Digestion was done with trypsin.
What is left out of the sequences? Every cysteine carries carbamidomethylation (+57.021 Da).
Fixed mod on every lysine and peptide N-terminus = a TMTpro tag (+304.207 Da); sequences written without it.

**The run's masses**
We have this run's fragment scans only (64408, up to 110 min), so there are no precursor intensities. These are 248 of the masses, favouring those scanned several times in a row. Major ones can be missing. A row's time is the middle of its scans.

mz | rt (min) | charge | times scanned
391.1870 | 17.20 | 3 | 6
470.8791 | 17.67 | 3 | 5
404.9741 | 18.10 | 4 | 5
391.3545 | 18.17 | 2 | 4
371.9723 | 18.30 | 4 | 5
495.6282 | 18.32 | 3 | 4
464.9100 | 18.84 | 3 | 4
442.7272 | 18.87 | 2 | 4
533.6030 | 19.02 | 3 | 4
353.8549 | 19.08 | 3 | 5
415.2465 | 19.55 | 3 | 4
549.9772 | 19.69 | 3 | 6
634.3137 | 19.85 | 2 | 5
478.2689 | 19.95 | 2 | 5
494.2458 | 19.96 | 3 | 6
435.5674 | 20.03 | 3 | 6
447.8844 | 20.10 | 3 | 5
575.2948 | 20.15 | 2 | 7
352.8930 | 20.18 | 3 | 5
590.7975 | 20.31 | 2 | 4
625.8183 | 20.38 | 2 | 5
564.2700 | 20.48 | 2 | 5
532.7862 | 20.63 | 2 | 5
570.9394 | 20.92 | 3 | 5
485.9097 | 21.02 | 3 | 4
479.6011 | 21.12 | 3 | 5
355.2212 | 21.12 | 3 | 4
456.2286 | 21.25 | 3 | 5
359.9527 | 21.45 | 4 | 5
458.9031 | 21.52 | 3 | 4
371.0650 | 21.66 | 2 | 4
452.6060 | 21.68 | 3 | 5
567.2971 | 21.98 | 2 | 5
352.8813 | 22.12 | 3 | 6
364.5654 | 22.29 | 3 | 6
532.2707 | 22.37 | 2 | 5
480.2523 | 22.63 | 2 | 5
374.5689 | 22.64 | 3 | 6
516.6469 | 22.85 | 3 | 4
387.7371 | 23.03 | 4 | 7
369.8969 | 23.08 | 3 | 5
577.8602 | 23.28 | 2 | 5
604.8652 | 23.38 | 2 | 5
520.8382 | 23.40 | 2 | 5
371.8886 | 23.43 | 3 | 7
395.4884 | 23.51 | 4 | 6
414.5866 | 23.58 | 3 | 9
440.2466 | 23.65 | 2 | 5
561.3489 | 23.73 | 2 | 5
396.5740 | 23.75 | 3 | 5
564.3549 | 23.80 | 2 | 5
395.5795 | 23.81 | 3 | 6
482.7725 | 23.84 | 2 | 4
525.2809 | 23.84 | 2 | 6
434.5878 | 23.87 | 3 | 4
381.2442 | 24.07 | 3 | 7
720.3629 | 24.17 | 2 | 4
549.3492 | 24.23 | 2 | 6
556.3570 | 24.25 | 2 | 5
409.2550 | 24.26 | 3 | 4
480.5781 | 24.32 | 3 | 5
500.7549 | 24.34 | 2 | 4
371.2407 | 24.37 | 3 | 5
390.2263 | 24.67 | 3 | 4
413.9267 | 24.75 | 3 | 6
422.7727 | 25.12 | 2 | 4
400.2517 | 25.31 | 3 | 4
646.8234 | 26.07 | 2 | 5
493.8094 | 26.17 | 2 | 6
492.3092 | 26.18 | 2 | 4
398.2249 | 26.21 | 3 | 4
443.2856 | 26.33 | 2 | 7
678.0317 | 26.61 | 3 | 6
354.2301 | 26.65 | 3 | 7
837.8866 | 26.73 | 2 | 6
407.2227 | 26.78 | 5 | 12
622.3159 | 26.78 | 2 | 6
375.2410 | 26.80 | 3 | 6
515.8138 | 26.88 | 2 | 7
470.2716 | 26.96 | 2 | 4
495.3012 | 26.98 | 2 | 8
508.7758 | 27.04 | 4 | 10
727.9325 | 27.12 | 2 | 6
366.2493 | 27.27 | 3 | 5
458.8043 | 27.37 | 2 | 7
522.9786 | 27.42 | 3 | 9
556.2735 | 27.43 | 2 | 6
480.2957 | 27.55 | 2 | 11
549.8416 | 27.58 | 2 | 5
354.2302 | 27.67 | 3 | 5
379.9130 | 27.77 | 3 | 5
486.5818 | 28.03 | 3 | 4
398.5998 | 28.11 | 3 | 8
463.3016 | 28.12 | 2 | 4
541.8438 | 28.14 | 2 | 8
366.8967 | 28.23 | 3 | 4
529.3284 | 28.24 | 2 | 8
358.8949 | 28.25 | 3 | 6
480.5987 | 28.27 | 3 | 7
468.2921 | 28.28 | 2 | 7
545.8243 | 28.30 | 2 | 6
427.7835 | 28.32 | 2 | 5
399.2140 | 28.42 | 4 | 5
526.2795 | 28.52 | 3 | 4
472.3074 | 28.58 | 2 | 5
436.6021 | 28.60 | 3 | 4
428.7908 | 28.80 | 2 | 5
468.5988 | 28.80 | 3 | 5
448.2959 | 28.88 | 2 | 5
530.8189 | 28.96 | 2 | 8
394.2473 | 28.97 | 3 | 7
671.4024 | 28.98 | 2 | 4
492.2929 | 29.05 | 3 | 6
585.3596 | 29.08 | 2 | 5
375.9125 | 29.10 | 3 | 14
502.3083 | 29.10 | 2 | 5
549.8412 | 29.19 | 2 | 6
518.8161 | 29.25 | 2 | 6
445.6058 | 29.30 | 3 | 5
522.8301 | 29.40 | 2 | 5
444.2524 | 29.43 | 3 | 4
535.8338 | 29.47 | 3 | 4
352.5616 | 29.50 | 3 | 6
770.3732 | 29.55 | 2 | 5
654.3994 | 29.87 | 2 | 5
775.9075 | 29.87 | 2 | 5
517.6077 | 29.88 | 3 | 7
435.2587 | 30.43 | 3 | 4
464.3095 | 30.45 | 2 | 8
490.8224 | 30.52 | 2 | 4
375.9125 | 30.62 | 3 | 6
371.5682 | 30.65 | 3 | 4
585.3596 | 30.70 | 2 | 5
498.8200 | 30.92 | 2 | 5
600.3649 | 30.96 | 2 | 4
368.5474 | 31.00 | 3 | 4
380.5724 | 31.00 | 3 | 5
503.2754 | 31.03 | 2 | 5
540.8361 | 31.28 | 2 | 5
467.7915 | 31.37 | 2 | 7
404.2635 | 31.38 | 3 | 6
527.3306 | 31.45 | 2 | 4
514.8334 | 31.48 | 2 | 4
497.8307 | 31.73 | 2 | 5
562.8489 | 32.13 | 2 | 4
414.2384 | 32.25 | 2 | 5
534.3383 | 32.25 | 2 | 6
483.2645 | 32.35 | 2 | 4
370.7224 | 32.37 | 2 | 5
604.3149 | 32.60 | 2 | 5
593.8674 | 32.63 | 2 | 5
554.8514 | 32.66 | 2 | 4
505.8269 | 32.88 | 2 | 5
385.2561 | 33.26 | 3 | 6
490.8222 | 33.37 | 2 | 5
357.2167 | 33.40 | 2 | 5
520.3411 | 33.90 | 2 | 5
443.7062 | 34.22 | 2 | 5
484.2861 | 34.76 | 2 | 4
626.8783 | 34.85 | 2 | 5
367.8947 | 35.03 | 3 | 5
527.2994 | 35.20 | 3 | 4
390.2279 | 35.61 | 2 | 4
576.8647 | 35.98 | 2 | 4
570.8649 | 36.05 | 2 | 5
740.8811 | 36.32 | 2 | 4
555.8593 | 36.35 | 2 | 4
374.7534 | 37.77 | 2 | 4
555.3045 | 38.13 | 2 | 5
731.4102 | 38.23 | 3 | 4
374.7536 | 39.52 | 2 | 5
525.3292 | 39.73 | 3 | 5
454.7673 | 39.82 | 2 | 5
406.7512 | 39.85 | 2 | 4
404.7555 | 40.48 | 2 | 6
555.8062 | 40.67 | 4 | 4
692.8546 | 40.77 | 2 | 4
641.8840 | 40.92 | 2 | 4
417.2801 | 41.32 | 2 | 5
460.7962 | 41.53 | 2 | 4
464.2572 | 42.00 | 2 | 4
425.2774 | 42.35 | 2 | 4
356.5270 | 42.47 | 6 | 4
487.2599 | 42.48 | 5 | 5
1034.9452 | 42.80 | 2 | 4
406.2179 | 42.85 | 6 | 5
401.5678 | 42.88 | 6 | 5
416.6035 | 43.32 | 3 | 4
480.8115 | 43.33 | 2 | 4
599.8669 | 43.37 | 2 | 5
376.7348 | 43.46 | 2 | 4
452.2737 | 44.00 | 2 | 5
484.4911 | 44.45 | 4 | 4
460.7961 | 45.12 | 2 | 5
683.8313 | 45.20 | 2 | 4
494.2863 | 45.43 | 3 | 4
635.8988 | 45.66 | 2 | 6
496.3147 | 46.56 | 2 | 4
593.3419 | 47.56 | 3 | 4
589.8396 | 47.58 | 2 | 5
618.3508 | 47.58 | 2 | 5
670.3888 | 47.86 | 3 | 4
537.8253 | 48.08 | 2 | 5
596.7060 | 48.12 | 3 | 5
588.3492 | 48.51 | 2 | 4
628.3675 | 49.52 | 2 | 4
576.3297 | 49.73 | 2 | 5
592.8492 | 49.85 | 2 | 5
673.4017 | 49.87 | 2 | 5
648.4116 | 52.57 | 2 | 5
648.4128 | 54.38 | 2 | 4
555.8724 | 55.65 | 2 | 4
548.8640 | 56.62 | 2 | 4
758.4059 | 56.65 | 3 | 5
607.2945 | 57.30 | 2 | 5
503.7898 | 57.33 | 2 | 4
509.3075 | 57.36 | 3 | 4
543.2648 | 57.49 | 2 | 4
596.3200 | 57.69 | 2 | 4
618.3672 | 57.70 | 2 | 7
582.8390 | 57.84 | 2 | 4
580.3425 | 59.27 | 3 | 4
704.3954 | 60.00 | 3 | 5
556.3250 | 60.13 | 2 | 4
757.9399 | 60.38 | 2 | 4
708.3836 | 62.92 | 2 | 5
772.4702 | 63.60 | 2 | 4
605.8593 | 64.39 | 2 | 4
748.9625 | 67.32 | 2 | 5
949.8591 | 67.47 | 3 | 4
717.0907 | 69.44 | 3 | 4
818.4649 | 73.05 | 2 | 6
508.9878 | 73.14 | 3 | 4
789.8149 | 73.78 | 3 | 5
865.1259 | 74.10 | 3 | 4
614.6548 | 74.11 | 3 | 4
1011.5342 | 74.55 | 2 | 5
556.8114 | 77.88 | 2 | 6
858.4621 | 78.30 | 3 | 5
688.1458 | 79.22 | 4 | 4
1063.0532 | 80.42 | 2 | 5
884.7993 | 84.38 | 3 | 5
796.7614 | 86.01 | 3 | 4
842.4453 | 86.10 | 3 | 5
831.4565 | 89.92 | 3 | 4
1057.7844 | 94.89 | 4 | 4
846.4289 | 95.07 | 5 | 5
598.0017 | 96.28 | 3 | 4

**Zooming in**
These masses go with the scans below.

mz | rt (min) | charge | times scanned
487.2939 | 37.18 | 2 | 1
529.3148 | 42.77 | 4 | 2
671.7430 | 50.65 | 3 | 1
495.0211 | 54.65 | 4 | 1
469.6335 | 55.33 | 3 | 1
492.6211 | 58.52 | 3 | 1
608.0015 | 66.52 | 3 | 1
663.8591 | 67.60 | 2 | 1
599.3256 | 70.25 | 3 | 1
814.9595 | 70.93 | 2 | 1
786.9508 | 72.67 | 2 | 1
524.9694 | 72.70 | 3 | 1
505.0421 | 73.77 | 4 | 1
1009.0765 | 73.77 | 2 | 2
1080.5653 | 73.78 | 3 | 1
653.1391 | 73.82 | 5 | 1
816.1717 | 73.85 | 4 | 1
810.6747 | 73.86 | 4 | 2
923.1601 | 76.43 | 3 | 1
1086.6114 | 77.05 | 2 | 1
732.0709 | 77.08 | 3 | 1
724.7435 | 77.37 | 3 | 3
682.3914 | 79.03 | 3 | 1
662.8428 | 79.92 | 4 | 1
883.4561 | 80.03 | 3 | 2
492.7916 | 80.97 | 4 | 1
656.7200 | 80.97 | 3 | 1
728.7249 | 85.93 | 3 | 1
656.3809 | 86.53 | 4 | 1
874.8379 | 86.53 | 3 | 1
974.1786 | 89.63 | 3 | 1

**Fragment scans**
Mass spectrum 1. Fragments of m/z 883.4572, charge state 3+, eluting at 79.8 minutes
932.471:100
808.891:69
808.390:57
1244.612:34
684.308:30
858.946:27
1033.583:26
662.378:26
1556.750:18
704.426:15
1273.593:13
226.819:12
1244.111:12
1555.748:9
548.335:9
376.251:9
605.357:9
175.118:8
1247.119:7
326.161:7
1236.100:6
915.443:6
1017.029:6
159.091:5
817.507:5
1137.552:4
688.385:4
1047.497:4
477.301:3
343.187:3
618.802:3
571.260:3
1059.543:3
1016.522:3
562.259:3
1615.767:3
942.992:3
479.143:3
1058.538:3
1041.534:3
Annotation: 175.118 = y1, 932.471 = y7, 1047.497 = y8, 1273.593 = y10, 1615.767 = y12, 808.390 = y12++, 376.251 = b1, 477.301 = b2, 605.357 = b4, 704.426 = b5, 817.507 = b6, 1033.583 = b8, 688.385 = b10++, 858.946 = b13++, 942.992 = b15++, 1016.522 = b16++, 915.443 = y7-NH3, 343.187 = int WR, 159.091 = Imm-W, 808.891 = y12++ M+1, 1017.029 = b16++ M+1
Putative IDs: {"ATGAVITDWRPEDPAFWQQR": "very high"}

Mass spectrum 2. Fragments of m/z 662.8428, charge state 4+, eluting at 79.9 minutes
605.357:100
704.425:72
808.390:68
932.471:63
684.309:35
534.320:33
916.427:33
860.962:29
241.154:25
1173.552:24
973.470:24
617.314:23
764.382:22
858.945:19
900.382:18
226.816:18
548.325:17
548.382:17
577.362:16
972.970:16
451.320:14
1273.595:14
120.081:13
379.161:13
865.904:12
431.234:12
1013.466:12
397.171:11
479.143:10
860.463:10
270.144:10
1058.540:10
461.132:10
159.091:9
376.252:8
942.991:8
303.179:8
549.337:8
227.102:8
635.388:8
Same neutral mass as scan 1, at another charge and at about the same time. Shared peaks include scan 1's b1, b4, b5, b13++, b15++, y7, y10 and y12++.
Annotation: 303.179 = y2, 431.234 = y3, 617.314 = y4, 764.382 = y5, 932.471 = y7, 1273.595 = y10, 808.390 = y12++, 865.904 = y13++, 916.427 = y14++, 972.970 = y15++, 376.252 = b1, 534.320 = b3, 605.357 = b4, 704.425 = b5, 858.945 = b13++, 942.991 = b15++, 577.362 = a4, 227.102 = int PE, 120.081 = Imm-F, 159.091 = Imm-W, 973.470 = y15++ M+1
Putative IDs: {"ATGAVITDWRPEDPAFWQQR": "very high"}

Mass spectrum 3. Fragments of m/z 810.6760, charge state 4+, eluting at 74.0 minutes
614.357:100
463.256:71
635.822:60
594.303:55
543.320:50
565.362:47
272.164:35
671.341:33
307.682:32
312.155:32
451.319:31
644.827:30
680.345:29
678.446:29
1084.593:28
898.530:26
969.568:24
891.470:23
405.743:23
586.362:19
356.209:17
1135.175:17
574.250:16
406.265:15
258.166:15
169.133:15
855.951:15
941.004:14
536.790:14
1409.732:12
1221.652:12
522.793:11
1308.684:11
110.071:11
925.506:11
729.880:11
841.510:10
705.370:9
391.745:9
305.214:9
Annotation: 451.319 = y1, 565.362 = y2, 678.446 = y3, 841.510 = y4, 898.530 = y5, 969.568 = y6, 1084.593 = y7, 1221.652 = y8, 1308.684 = y9, 1409.732 = y10, 705.370 = y10++, 855.951 = y13++, 891.470 = y14++, 941.004 = y15++, 406.265 = b1, 543.320 = b2, 272.164 = b2++, 614.357 = b3, 307.682 = b3++, 356.209 = b4++, 405.743 = b5++, 925.506 = b6, 463.256 = b6++, 536.790 = b7++, 594.303 = b8++, 644.827 = b9++, 680.345 = b10++, 729.880 = b11++, 635.822 = b9-H2O++, 671.341 = b10-H2O++, 586.362 = a3, 312.155 = int PVD, 574.250 = int PVDFD, 110.071 = Imm-H, 305.214 = tag ion
Putative IDs: {"THAPVDFDTAVASTITSHDAGYINK": "very high"}

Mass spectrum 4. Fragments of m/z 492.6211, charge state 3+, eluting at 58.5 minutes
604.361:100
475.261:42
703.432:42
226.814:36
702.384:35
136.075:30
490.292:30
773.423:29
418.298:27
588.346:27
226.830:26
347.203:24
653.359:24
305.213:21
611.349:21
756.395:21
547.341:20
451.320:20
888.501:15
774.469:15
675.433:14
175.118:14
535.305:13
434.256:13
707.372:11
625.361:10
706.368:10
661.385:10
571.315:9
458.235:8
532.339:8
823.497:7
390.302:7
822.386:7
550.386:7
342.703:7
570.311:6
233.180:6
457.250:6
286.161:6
Annotation: 175.118 = y1, 347.203 = y3, 475.261 = y4, 588.346 = y5, 702.384 = y6, 773.423 = y7, 418.298 = b1, 547.341 = b2, 604.361 = b3, 703.432 = b4, 774.469 = b5, 888.501 = b6, 457.250 = y4-H2O, 458.235 = y4-NH3, 571.315 = y5-NH3, 286.161 = y5-NH3++, 756.395 = y7-NH3, 390.302 = a1, 675.433 = a4, 305.213 = tag ion
Putative IDs: {"IEGVANLQATR": "very high"}

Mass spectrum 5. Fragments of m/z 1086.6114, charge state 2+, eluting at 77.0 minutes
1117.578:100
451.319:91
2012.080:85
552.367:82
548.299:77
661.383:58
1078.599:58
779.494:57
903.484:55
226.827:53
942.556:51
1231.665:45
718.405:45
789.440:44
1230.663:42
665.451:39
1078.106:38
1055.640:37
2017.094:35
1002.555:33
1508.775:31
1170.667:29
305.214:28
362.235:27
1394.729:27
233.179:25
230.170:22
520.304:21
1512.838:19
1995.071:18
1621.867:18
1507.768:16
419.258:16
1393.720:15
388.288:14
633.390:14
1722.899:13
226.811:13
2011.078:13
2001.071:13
Annotation: 451.319 = y1, 552.367 = y2, 665.451 = y3, 779.494 = y4, 942.556 = y5, 1055.640 = y6, 1170.667 = y7, 362.235 = b1, 419.258 = b2, 548.299 = b3, 661.383 = b4, 718.405 = b5, 789.440 = b6, 903.484 = b7, 1002.555 = b8, 1117.578 = b9, 1230.663 = b10, 1393.720 = b11, 1507.768 = b12, 520.304 = a3, 633.390 = a4, 1078.106 = p-NH3++, 305.214 = tag ion, 1078.599 = p-NH3++ M+1, 1231.665 = b10 M+1
Putative IDs: {"GGELGANVDIYNLTK": "very high"}

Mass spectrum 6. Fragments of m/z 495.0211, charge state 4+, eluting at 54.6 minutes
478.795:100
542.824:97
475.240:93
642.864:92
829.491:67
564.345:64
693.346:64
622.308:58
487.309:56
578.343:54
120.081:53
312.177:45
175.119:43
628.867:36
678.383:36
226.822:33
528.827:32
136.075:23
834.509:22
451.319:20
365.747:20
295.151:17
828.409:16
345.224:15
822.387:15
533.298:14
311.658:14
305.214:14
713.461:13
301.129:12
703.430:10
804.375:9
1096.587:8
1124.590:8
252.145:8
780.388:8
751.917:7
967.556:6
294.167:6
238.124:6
Annotation: 175.119 = y1, 312.177 = y2, 475.240 = y3, 238.124 = y3++, 622.308 = y4, 311.658 = y4++, 693.346 = y5, 822.387 = y6, 780.388 = y13++, 365.747 = b4++, 478.795 = b6++, 542.824 = b7++, 578.343 = b8++, 642.864 = b9++, 678.383 = b10++, 751.917 = b11++, 294.167 = y2-H2O, 295.151 = y2-NH3, 804.375 = y6-H2O, 713.461 = b4-NH3, 301.129 = int YH, 120.081 = Imm-F, 136.075 = Imm-Y, 305.214 = tag ion
Putative IDs: {"LGVRPEQAEAFYHR": "very high"}

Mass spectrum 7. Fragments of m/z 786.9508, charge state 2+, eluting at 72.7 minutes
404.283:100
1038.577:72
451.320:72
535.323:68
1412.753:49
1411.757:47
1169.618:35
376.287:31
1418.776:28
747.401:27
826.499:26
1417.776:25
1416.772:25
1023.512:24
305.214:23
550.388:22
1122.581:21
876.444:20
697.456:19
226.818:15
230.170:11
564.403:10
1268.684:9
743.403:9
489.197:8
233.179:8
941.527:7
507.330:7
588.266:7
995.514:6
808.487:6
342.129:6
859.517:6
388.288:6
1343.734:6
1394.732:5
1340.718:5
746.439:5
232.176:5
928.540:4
Annotation: 451.320 = y1, 550.388 = y2, 697.456 = y3, 826.499 = y4, 941.527 = y5, 1038.577 = y6, 1169.618 = y7, 404.283 = b1, 535.323 = b2, 747.401 = b4, 876.444 = b5, 1023.512 = b6, 1122.581 = b7, 808.487 = y4-H2O, 376.287 = a1, 507.330 = a2, 995.514 = a6, 342.129 = int PDE, 489.197 = int PDEF, 588.266 = int PDEFV, 305.214 = tag ion
Putative IDs: {"VMPDEFVK": "very high"}

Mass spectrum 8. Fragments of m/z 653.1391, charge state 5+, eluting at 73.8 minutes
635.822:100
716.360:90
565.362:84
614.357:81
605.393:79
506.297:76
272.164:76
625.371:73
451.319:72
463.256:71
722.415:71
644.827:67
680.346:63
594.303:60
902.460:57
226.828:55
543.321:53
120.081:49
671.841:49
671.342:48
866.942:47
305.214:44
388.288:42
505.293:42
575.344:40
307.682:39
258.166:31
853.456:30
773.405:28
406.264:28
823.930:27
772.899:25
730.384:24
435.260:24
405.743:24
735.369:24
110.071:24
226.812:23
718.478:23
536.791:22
Compared with scan 3, the neutral mass is about 21.98 Da heavier. Recurring here: scan 3's b5++, b6++, b7++, b8++, b9++, b10++, y1 and y2. Shifted by that mass, divided by the ion's charge: scan 3's y10++ to 716.360, y13++ to 866.942, y14++ to 902.460.
Annotation: 451.319 = y1, 565.362 = y2, 716.360 = y10++, 772.899 = y11++, 866.942 = y13++, 902.460 = y14++, 406.264 = b1, 543.321 = b2, 272.164 = b2++, 614.357 = b3, 307.682 = b3++, 405.743 = b5++, 463.256 = b6++, 536.791 = b7++, 594.303 = b8++, 644.827 = b9++, 680.346 = b10++, 635.822 = b9-H2O++, 671.342 = b10-H2O++, 110.071 = Imm-H, 120.081 = Imm-F, 305.214 = tag ion, 671.841 = b10-H2O++ M+1, 773.405 = y11++ M+1
Putative IDs: {"THAPVDFDTAVASTITSHDAGYINK plus a sodium ion in place of a proton (+21.982 Da), site not determined": "high"}

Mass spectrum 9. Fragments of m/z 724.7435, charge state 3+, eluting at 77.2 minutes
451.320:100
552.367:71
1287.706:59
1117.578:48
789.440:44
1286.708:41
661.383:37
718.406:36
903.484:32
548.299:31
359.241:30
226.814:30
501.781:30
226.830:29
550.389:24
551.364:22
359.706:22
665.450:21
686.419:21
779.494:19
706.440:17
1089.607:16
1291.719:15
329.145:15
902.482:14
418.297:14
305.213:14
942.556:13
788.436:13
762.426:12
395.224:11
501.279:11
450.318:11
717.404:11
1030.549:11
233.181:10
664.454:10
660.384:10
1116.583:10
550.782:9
The same neutral mass as scan 5, at another charge and at about the same time. Shared peaks include that scan's b6, b7, b9, y1, y2, y3, y4 and y5.
Annotation: 451.320 = y1, 552.367 = y2, 665.450 = y3, 779.494 = y4, 942.556 = y5, 548.299 = b3, 661.383 = b4, 718.406 = b5, 789.440 = b6, 903.484 = b7, 1117.578 = b9, 329.145 = int NVD, 305.213 = tag ion
Putative IDs: {"GGELGANVDIYNLTK": "very high"}
Likely also present: LTQDVLDIAR, 2+, precursor 724.43. Ions: 359.241 = y3, 686.419 = y6, 762.426 = b4, 1030.549 = y9, 1089.607 = b7

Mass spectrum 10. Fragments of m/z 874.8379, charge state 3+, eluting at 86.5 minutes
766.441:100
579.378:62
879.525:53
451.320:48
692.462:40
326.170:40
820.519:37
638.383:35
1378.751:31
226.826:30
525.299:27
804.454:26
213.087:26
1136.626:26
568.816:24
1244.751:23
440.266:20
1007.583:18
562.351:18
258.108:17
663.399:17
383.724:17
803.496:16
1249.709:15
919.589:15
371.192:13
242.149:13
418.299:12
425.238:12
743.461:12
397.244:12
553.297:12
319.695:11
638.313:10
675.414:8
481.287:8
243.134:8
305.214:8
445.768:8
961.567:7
Annotation: 451.320 = y1, 579.378 = y2, 692.462 = y3, 820.519 = y4, 919.589 = y5, 1244.751 = y8, 525.299 = b2, 638.383 = b3, 766.441 = b4, 879.525 = b5, 1007.583 = b6, 1136.626 = b7, 1249.709 = b8, 1378.751 = b9, 562.351 = y2-NH3, 803.496 = y4-NH3, 213.087 = int PD, 242.149 = int LQ, 243.134 = int EL, 258.108 = int QE, 326.170 = int PDL, 371.192 = int IQE, 425.238 = int PDLV, 553.297 = int PDLVQ, 305.214 = tag ion
Putative IDs: {"GYLQIQELEPDLVQIQK": "very high"}

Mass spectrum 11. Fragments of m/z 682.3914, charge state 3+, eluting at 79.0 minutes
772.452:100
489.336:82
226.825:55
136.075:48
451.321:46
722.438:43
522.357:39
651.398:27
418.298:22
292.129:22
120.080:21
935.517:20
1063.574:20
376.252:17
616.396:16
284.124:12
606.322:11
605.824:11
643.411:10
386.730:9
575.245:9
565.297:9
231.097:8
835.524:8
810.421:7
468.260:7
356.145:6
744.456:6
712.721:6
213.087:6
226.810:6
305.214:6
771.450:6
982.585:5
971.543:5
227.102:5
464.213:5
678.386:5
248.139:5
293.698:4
Annotation: 451.321 = y1, 522.357 = y2, 651.398 = y3, 722.438 = y4, 835.524 = y5, 982.585 = y6, 376.252 = b1, 489.336 = b2, 643.411 = b4, 772.452 = b5, 935.517 = b6, 1063.574 = b7, 744.456 = a5, 284.124 = int PGE, 292.129 = int YQ, 575.245 = int PGEYQ, 120.080 = Imm-F, 136.075 = Imm-Y, 305.214 = tag ion
Putative IDs: {"ALPGEYQFIAEAK": "very high"}

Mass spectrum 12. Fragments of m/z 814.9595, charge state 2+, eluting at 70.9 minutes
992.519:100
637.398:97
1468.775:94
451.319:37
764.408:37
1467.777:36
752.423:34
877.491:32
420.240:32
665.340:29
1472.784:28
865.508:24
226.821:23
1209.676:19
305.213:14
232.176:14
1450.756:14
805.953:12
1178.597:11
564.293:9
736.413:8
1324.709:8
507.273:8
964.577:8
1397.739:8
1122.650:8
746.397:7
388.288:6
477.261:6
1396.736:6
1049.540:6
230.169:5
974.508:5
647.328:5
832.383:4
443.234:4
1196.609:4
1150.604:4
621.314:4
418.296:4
Annotation: 451.319 = y1, 637.398 = y2, 752.423 = y3, 865.508 = y4, 964.577 = y5, 1122.650 = y7, 1209.676 = y8, 420.240 = b1, 507.273 = b2, 564.293 = b3, 665.340 = b4, 764.408 = b5, 877.491 = b6, 992.519 = b7, 1178.597 = b8, 647.328 = b4-H2O, 746.397 = b5-H2O, 974.508 = b7-H2O, 736.413 = a5, 1150.604 = a8, 805.953 = p-H2O++, 305.213 = tag ion
Putative IDs: {"DSGTVLDWK": "very high"}

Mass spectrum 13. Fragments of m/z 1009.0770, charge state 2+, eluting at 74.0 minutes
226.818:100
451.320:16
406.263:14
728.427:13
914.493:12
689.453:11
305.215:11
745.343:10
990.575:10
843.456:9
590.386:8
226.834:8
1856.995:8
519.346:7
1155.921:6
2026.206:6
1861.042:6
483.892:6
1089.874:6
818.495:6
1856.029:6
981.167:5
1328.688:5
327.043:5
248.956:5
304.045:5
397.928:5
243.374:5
Annotation: 451.320 = y1, 728.427 = y3, 843.456 = y4, 914.493 = y5, 406.263 = b1, 519.346 = b2, 590.386 = b3, 689.453 = b4, 818.495 = b5, 990.575 = b7, 305.215 = tag ion
Putative IDs: {"TIAVEATLADYNK": "very high"}

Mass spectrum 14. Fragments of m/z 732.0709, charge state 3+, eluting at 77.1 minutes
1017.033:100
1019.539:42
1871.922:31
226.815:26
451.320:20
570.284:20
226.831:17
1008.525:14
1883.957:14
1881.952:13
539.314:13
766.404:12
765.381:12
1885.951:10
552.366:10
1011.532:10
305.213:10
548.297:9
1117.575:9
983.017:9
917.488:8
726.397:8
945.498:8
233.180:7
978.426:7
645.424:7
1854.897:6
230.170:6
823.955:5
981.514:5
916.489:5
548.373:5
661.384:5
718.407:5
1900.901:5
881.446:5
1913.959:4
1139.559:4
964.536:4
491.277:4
Annotation: no assignments
Putative IDs: no reliable match

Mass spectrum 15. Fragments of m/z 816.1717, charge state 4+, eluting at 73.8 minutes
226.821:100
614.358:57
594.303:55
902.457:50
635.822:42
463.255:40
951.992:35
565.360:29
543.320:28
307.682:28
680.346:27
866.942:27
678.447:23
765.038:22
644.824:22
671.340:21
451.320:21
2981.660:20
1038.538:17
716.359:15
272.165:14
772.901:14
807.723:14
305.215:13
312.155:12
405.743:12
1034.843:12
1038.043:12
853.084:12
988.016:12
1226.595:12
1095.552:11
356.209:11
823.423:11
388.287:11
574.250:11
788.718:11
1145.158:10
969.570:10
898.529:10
Same neutral mass as scan 8, at another charge and at about the same time. The peaks in common include that scan's b9++, b10++, y1, y2, y10++, y11++, y13++ and y14++.
Annotation: 451.320 = y1, 565.360 = y2, 678.447 = y3, 898.529 = y5, 969.570 = y6, 716.359 = y10++, 772.901 = y11++, 823.423 = y12++, 866.942 = y13++, 902.457 = y14++, 951.992 = y15++, 1038.043 = y17++, 1095.552 = y18++, 1226.595 = y20++, 543.320 = b2, 272.165 = b2++, 614.358 = b3, 307.682 = b3++, 356.209 = b4++, 405.743 = b5++, 463.255 = b6++, 594.303 = b8++, 644.824 = b9++, 680.346 = b10++, 765.038 = b19+++, 788.718 = b20+++, 807.723 = b21+++, 635.822 = b9-H2O++, 671.340 = b10-H2O++, 312.155 = int PVD, 574.250 = int PVDFD, 305.215 = tag ion, 1038.538 = y17++ M+1
Putative IDs: {"THAPVDFDTAVASTITSHDAGYINK plus a sodium ion in place of a proton (+21.982 Da), site not determined": "high"}

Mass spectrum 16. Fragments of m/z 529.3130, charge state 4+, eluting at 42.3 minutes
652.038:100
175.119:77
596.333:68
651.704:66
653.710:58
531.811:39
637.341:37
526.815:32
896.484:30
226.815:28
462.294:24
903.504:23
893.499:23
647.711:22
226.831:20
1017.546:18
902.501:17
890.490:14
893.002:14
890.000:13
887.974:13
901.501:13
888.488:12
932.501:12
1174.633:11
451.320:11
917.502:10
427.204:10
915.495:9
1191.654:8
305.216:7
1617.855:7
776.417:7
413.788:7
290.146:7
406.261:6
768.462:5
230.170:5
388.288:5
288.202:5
Annotation: 175.119 = y1, 290.146 = y2, 427.204 = y3, 637.341 = y5, 531.811 = y9++, 1191.654 = y10, 596.333 = y10++, 462.294 = b3++, 526.815 = b4++, 776.417 = y6-NH3, 932.501 = y8-NH3, 1174.633 = y10-NH3, 305.216 = tag ion
Putative IDs: {"AKN(+0.98)EIGVRPLHDR": "very high"}

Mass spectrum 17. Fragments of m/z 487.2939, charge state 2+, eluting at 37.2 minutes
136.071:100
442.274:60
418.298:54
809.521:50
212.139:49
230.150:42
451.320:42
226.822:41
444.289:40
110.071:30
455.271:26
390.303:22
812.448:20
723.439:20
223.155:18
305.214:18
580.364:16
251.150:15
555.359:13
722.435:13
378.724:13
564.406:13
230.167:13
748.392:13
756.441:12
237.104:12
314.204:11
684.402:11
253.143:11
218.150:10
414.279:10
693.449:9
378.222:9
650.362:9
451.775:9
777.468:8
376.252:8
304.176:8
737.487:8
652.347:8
Annotation: no assignments
Putative IDs: unassigned

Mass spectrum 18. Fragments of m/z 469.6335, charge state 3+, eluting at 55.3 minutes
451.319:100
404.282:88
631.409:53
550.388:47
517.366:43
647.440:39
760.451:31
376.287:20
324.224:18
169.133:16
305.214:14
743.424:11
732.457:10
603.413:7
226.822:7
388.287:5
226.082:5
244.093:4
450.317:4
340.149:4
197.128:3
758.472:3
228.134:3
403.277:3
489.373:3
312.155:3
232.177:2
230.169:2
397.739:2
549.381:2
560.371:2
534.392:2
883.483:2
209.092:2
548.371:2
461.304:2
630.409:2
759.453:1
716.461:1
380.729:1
Annotation: 451.319 = y1, 550.388 = y2, 647.440 = y3, 324.224 = y3++, 404.282 = b1, 517.366 = b2, 631.409 = b3, 760.451 = b4, 630.409 = y3-NH3, 758.472 = y4-H2O, 759.453 = y4-NH3, 743.424 = b4-NH3, 376.287 = a1, 489.373 = a2, 603.413 = a3, 732.457 = a4, 169.133 = int PV-CO, 197.128 = int PV, 226.082 = int NE-H2O, 228.134 = int IN, 244.093 = int NE, 305.214 = tag ion
Putative IDs: {"VINEPVK": "very high"}

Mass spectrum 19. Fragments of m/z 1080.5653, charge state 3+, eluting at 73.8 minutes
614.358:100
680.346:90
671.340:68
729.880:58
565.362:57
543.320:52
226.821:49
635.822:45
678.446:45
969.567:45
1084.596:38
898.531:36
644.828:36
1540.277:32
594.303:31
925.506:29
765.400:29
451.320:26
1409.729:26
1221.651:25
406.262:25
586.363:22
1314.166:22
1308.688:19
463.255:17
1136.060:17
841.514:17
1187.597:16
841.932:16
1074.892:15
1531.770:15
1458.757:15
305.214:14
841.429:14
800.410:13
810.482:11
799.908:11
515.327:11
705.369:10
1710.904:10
Same neutral mass as scan 3, in a different charge state and at about the same time. Recurring here: scan 3's y4, y5, y6, y7, y8, y9, y10 and y10++.
Annotation: 451.320 = y1, 565.362 = y2, 678.446 = y3, 841.514 = y4, 898.531 = y5, 969.567 = y6, 1084.596 = y7, 1221.651 = y8, 1308.688 = y9, 1409.729 = y10, 705.369 = y10++, 1710.904 = y13, 406.262 = b1, 543.320 = b2, 614.358 = b3, 810.482 = b5, 925.506 = b6, 463.255 = b6++, 1187.597 = b8, 594.303 = b8++, 644.828 = b9++, 680.346 = b10++, 1458.757 = b11, 729.880 = b11++, 765.400 = b12++, 1136.060 = b19++, 635.822 = b9-H2O++, 671.340 = b10-H2O++, 799.908 = b13-H2O++, 515.327 = a2, 586.363 = a3, 1074.892 = p-NH3+++, 305.214 = tag ion, 800.410 = b13-H2O++ M+1
Putative IDs: {"THAPVDFDTAVASTITSHDAGYINK": "very high"}

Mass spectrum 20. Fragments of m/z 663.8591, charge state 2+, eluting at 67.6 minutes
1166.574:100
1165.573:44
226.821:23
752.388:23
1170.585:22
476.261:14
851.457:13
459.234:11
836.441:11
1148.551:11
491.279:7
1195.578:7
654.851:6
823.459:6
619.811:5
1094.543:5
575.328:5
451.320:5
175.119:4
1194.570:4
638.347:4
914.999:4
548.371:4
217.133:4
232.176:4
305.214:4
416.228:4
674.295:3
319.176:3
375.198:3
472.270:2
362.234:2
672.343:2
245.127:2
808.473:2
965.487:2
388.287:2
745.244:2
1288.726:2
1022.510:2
Annotation: 175.119 = y1, 476.261 = y4, 575.328 = y5, 836.441 = y7, 965.487 = y8, 362.234 = b1, 491.279 = b2, 638.347 = b3, 752.388 = b4, 851.457 = b5, 459.234 = y4-NH3, 672.343 = y6-NH3, 823.459 = a5, 654.851 = p-H2O++, 305.214 = tag ion
Putative IDs: {"GEFNVPFGR": "very high"}

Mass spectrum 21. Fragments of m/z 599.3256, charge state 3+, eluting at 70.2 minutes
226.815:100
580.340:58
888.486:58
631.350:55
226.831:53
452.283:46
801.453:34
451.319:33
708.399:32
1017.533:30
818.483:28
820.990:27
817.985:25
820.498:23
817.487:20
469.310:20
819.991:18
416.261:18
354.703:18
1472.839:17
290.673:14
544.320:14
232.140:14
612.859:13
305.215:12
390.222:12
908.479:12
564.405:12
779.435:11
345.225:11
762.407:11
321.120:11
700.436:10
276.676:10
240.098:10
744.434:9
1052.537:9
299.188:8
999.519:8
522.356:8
Annotation: 232.140 = y2, 345.225 = y3, 416.261 = y4, 544.320 = y5, 631.350 = y6, 744.434 = y7, 801.453 = y8, 888.486 = y9, 1017.533 = y10, 452.283 = b1, 580.340 = b2, 708.399 = b3, 779.435 = b4, 908.479 = b5, 1052.537 = b7, 999.519 = y10-H2O, 762.407 = b4-NH3, 305.215 = tag ion
Putative IDs: {"FQQAQ(+0.98)SGLSQALGR": "very high"}

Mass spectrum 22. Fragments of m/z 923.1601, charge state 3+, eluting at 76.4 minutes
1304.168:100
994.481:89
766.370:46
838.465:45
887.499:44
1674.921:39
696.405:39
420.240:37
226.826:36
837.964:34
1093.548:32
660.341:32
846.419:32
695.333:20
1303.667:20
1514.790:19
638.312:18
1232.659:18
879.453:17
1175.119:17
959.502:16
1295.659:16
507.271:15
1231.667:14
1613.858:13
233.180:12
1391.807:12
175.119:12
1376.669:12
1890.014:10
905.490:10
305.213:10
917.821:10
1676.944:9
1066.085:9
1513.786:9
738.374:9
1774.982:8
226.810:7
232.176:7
Annotation: 175.119 = y1, 660.341 = y6, 846.419 = y7, 959.502 = y8, 1391.807 = y9, 696.405 = y9++, 1674.921 = y12, 837.964 = y12++, 887.499 = y13++, 420.240 = b1, 507.271 = b2, 638.312 = b3, 695.333 = b4, 766.370 = b5, 879.453 = b6, 994.481 = b7, 1093.548 = b8, 1376.669 = b11, 738.374 = a5, 305.213 = tag ion, 838.465 = y12++ M+1
Putative IDs: {"DSMGAIDVPADKLWGAQTQR": "very high"}

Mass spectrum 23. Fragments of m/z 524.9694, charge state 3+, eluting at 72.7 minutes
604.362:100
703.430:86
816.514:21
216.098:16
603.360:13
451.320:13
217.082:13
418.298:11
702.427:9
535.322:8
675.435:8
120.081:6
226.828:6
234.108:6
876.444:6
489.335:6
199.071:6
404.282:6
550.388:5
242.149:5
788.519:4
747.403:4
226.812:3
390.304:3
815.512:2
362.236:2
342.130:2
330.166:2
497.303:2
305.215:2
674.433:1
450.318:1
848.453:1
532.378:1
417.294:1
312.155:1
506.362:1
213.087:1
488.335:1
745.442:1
The same neutral mass as scan 7, in a different charge state and at about the same time. The peaks in common include that scan's b1, b2, b4, b5, y1 and y2.
Annotation: 451.320 = y1, 550.388 = y2, 404.282 = b1, 535.322 = b2, 747.403 = b4, 876.444 = b5, 532.378 = y2-H2O, 848.453 = a5, 120.081 = Imm-F, 305.215 = tag ion
Putative IDs: {"VMPDEFVK": "high"}

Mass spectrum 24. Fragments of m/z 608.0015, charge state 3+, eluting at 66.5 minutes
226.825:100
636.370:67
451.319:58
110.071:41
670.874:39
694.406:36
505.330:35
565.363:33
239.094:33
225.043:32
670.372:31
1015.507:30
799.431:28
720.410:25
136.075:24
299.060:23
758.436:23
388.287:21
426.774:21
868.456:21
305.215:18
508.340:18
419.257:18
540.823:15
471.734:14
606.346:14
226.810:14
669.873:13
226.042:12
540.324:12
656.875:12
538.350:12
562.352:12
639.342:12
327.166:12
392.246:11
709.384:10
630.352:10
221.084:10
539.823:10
Annotation: 451.319 = y1, 565.363 = y2, 694.406 = y3, 392.246 = b1, 505.330 = b2, 636.370 = b3, 799.431 = b4, 1015.507 = b6, 868.456 = b5-H2O, 136.075 = Imm-Y, 305.215 = tag ion
Putative IDs: {"SIMYSEIENK": "very high"}

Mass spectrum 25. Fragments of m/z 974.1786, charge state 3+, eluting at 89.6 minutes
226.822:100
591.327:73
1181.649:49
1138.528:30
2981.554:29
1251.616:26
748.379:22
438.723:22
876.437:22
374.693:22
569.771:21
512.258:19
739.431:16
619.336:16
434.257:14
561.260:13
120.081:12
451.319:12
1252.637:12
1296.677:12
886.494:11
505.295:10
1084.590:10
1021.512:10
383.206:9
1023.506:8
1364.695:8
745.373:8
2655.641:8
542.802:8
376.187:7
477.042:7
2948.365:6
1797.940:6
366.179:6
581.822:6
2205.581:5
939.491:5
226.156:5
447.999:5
Annotation: 451.319 = y1, 739.431 = y4, 886.494 = y5, 1084.590 = y7, 542.802 = y7++, 1181.649 = y8, 591.327 = y8++, 1296.677 = y9, 434.257 = b1, 505.295 = b2, 619.336 = b3, 748.379 = b4, 876.437 = b5, 1023.506 = b6, 1138.528 = b7, 1251.616 = b8, 1364.695 = b9, 376.187 = int FDL, 120.081 = Imm-F
Putative IDs: {"EANEQFDLIFIDPPTFSNSK": "very high"}

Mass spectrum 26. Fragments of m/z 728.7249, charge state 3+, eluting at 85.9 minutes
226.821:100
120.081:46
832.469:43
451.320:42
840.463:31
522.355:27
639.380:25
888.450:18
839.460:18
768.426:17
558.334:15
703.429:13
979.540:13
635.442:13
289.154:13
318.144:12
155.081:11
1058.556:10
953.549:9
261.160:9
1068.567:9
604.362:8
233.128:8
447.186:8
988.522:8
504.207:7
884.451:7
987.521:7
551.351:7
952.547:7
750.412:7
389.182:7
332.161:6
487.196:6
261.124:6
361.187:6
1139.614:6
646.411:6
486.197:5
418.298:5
Annotation: 558.334 = y5, 888.450 = y8, 987.521 = y9, 1058.556 = y10, 418.298 = b1, 604.362 = b3, 703.429 = b4, 832.469 = b5, 979.540 = b6, 120.081 = Imm-F, 988.522 = y9 M+1
Putative IDs: {"IEGVEFFAVNTDAQALR": "very high"}

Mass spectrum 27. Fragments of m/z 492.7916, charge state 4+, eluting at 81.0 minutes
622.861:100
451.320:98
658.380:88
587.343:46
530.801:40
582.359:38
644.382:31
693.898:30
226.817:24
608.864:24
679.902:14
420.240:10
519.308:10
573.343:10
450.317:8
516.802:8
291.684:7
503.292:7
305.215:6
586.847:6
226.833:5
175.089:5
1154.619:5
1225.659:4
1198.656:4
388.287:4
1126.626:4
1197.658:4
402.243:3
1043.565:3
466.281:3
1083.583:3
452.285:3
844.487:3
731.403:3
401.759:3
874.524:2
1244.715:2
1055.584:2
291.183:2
Annotation: 451.320 = y1, 582.359 = y2, 291.684 = y2++, 420.240 = b1, 401.759 = b4++, 466.281 = b5++, 530.801 = b6++, 587.343 = b7++, 1244.715 = b8, 622.861 = b8++, 658.380 = b9++, 693.898 = b10++, 1043.565 = b6-NH3, 305.215 = tag ion
Putative IDs: {"DIIREELAAAMK": "very high"}
Likely also present: DVILEVTGGIR, 3+, precursor 492.63. Ions: 402.243 = y4, 503.292 = y5, 519.308 = b2, 731.403 = y7, 844.487 = y8, 874.524 = b5

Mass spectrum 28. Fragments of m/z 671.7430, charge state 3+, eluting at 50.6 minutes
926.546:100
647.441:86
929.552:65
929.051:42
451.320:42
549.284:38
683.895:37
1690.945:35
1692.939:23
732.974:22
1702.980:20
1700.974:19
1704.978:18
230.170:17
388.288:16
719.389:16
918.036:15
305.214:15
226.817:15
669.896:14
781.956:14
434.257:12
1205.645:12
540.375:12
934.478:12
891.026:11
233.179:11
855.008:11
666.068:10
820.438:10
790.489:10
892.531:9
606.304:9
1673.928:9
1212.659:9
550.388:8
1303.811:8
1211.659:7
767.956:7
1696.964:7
Annotation: 451.320 = y1, 550.388 = y2, 647.441 = y3, 540.375 = y4++, 732.974 = y8++, 790.489 = y9++, 434.257 = b1, 549.284 = b2, 606.304 = b3, 719.389 = b4, 820.438 = b5, 934.478 = b6, 683.895 = b7++, 781.956 = b9++, 666.068 = p-NH3+++, 305.214 = tag ion
Putative IDs: {"EDGLTNKPVK": "very high"}

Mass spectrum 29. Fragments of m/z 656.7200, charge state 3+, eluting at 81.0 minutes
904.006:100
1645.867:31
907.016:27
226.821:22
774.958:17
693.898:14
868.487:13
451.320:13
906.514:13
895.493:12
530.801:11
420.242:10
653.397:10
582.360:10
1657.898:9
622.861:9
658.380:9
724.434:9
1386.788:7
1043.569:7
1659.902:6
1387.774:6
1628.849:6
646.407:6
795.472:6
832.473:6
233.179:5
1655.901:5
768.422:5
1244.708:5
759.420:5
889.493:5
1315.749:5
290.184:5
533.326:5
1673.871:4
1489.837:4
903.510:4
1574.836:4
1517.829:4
The same neutral mass as scan 27, in a different charge state and at about the same time. The peaks in common include that scan's b1, b6++, b8, b8++, b9++, b10++, y1 and y2.
Annotation: 451.320 = y1, 582.360 = y2, 653.397 = y3, 724.434 = y4, 795.472 = y5, 774.958 = y11++, 420.242 = b1, 533.326 = b2, 646.407 = b3, 530.801 = b6++, 1244.708 = b8, 622.861 = b8++, 1315.749 = b9, 658.380 = b9++, 1386.788 = b10, 693.898 = b10++, 1517.829 = b11, 759.420 = b11++, 1043.569 = b6-NH3, 1489.837 = a11
Putative IDs: {"DIIREELAAAMK": "very high"}

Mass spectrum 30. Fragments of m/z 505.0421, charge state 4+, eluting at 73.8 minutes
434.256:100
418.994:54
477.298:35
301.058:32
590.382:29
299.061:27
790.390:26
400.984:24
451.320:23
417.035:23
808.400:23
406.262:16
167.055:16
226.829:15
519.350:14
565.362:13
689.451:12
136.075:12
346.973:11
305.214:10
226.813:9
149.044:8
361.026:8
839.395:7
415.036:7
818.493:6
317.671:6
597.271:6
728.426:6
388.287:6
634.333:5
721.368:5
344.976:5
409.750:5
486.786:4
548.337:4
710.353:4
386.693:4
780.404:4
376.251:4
The same neutral mass as scan 13, at another charge and at about the same time. Recurring here: that scan's b1, b2, b3, b4, b5, y1 and y3.
Annotation: 451.320 = y1, 565.362 = y2, 728.426 = y3, 406.262 = b1, 519.350 = b2, 590.382 = b3, 689.451 = b4, 818.493 = b5, 548.337 = y2-NH3, 136.075 = Imm-Y, 305.214 = tag ion
Putative IDs: {"TIAVEATLADYNK": "very high"}

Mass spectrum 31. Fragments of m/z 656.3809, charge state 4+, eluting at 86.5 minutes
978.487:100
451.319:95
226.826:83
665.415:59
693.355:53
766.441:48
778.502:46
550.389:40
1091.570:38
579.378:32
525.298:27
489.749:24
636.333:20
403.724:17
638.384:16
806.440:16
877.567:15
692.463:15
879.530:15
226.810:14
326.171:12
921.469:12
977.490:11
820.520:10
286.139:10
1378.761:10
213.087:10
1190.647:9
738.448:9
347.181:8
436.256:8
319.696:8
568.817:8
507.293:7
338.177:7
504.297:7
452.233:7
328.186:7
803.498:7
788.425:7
Same neutral mass as scan 10, in a different charge state and at about the same time. The peaks in common include that scan's b3, b4, b5, b9, y1, y2, y3 and y4.
Annotation: 451.319 = y1, 579.378 = y2, 692.463 = y3, 820.520 = y4, 525.298 = b2, 638.384 = b3, 766.441 = b4, 879.530 = b5, 1378.761 = b9, 803.498 = y4-NH3, 507.293 = b2-H2O, 738.448 = a4, 326.171 = int PDL, 328.186 = int DLV
Putative IDs: {"GYLQIQELEPDLVQIQK": "very high"}

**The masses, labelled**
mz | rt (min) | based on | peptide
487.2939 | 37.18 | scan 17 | unknown
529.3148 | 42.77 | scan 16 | AKN(+0.98)EIGVRPLHDR
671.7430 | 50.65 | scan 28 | EDGLTNKPVK
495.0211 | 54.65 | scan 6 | LGVRPEQAEAFYHR
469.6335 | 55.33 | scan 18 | VINEPVK
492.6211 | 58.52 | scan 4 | IEGVANLQATR
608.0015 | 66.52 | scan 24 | SIMYSEIENK
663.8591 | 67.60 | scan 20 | GEFNVPFGR
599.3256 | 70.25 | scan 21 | FQQAQ(+0.98)SGLSQALGR
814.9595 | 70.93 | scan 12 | DSGTVLDWK
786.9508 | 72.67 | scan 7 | VMPDEFVK
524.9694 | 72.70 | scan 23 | VMPDEFVK
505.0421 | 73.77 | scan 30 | TIAVEATLADYNK
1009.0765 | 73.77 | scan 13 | TIAVEATLADYNK
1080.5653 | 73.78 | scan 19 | THAPVDFDTAVASTITSHDAGYINK
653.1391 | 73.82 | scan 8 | THAPVDFDTAVASTITSHDAGYINK plus a sodium ion in place of a proton (+21.982 Da), site not determined
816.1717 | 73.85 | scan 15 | THAPVDFDTAVASTITSHDAGYINK + a sodium ion in place of a proton (+21.982 Da) (site open)
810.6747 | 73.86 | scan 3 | THAPVDFDTAVASTITSHDAGYINK
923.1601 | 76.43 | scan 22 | DSMGAIDVPADKLWGAQTQR
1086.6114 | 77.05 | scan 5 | GGELGANVDIYNLTK
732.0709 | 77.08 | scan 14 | unknown
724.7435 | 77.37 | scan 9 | GGELGANVDIYNLTK
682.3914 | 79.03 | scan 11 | ALPGEYQFIAEAK
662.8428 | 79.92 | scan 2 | ATGAVITDWRPEDPAFWQQR
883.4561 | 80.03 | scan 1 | ATGAVITDWRPEDPAFWQQR
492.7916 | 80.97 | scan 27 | DIIREELAAAMK
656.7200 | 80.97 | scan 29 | DIIREELAAAMK
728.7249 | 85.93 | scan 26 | IEGVEFFAVNTDAQALR
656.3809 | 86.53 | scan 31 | GYLQIQELEPDLVQIQK
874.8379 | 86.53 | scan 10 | GYLQIQELEPDLVQIQK
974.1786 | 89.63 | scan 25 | EANEQFDLIFIDPPTFSNSK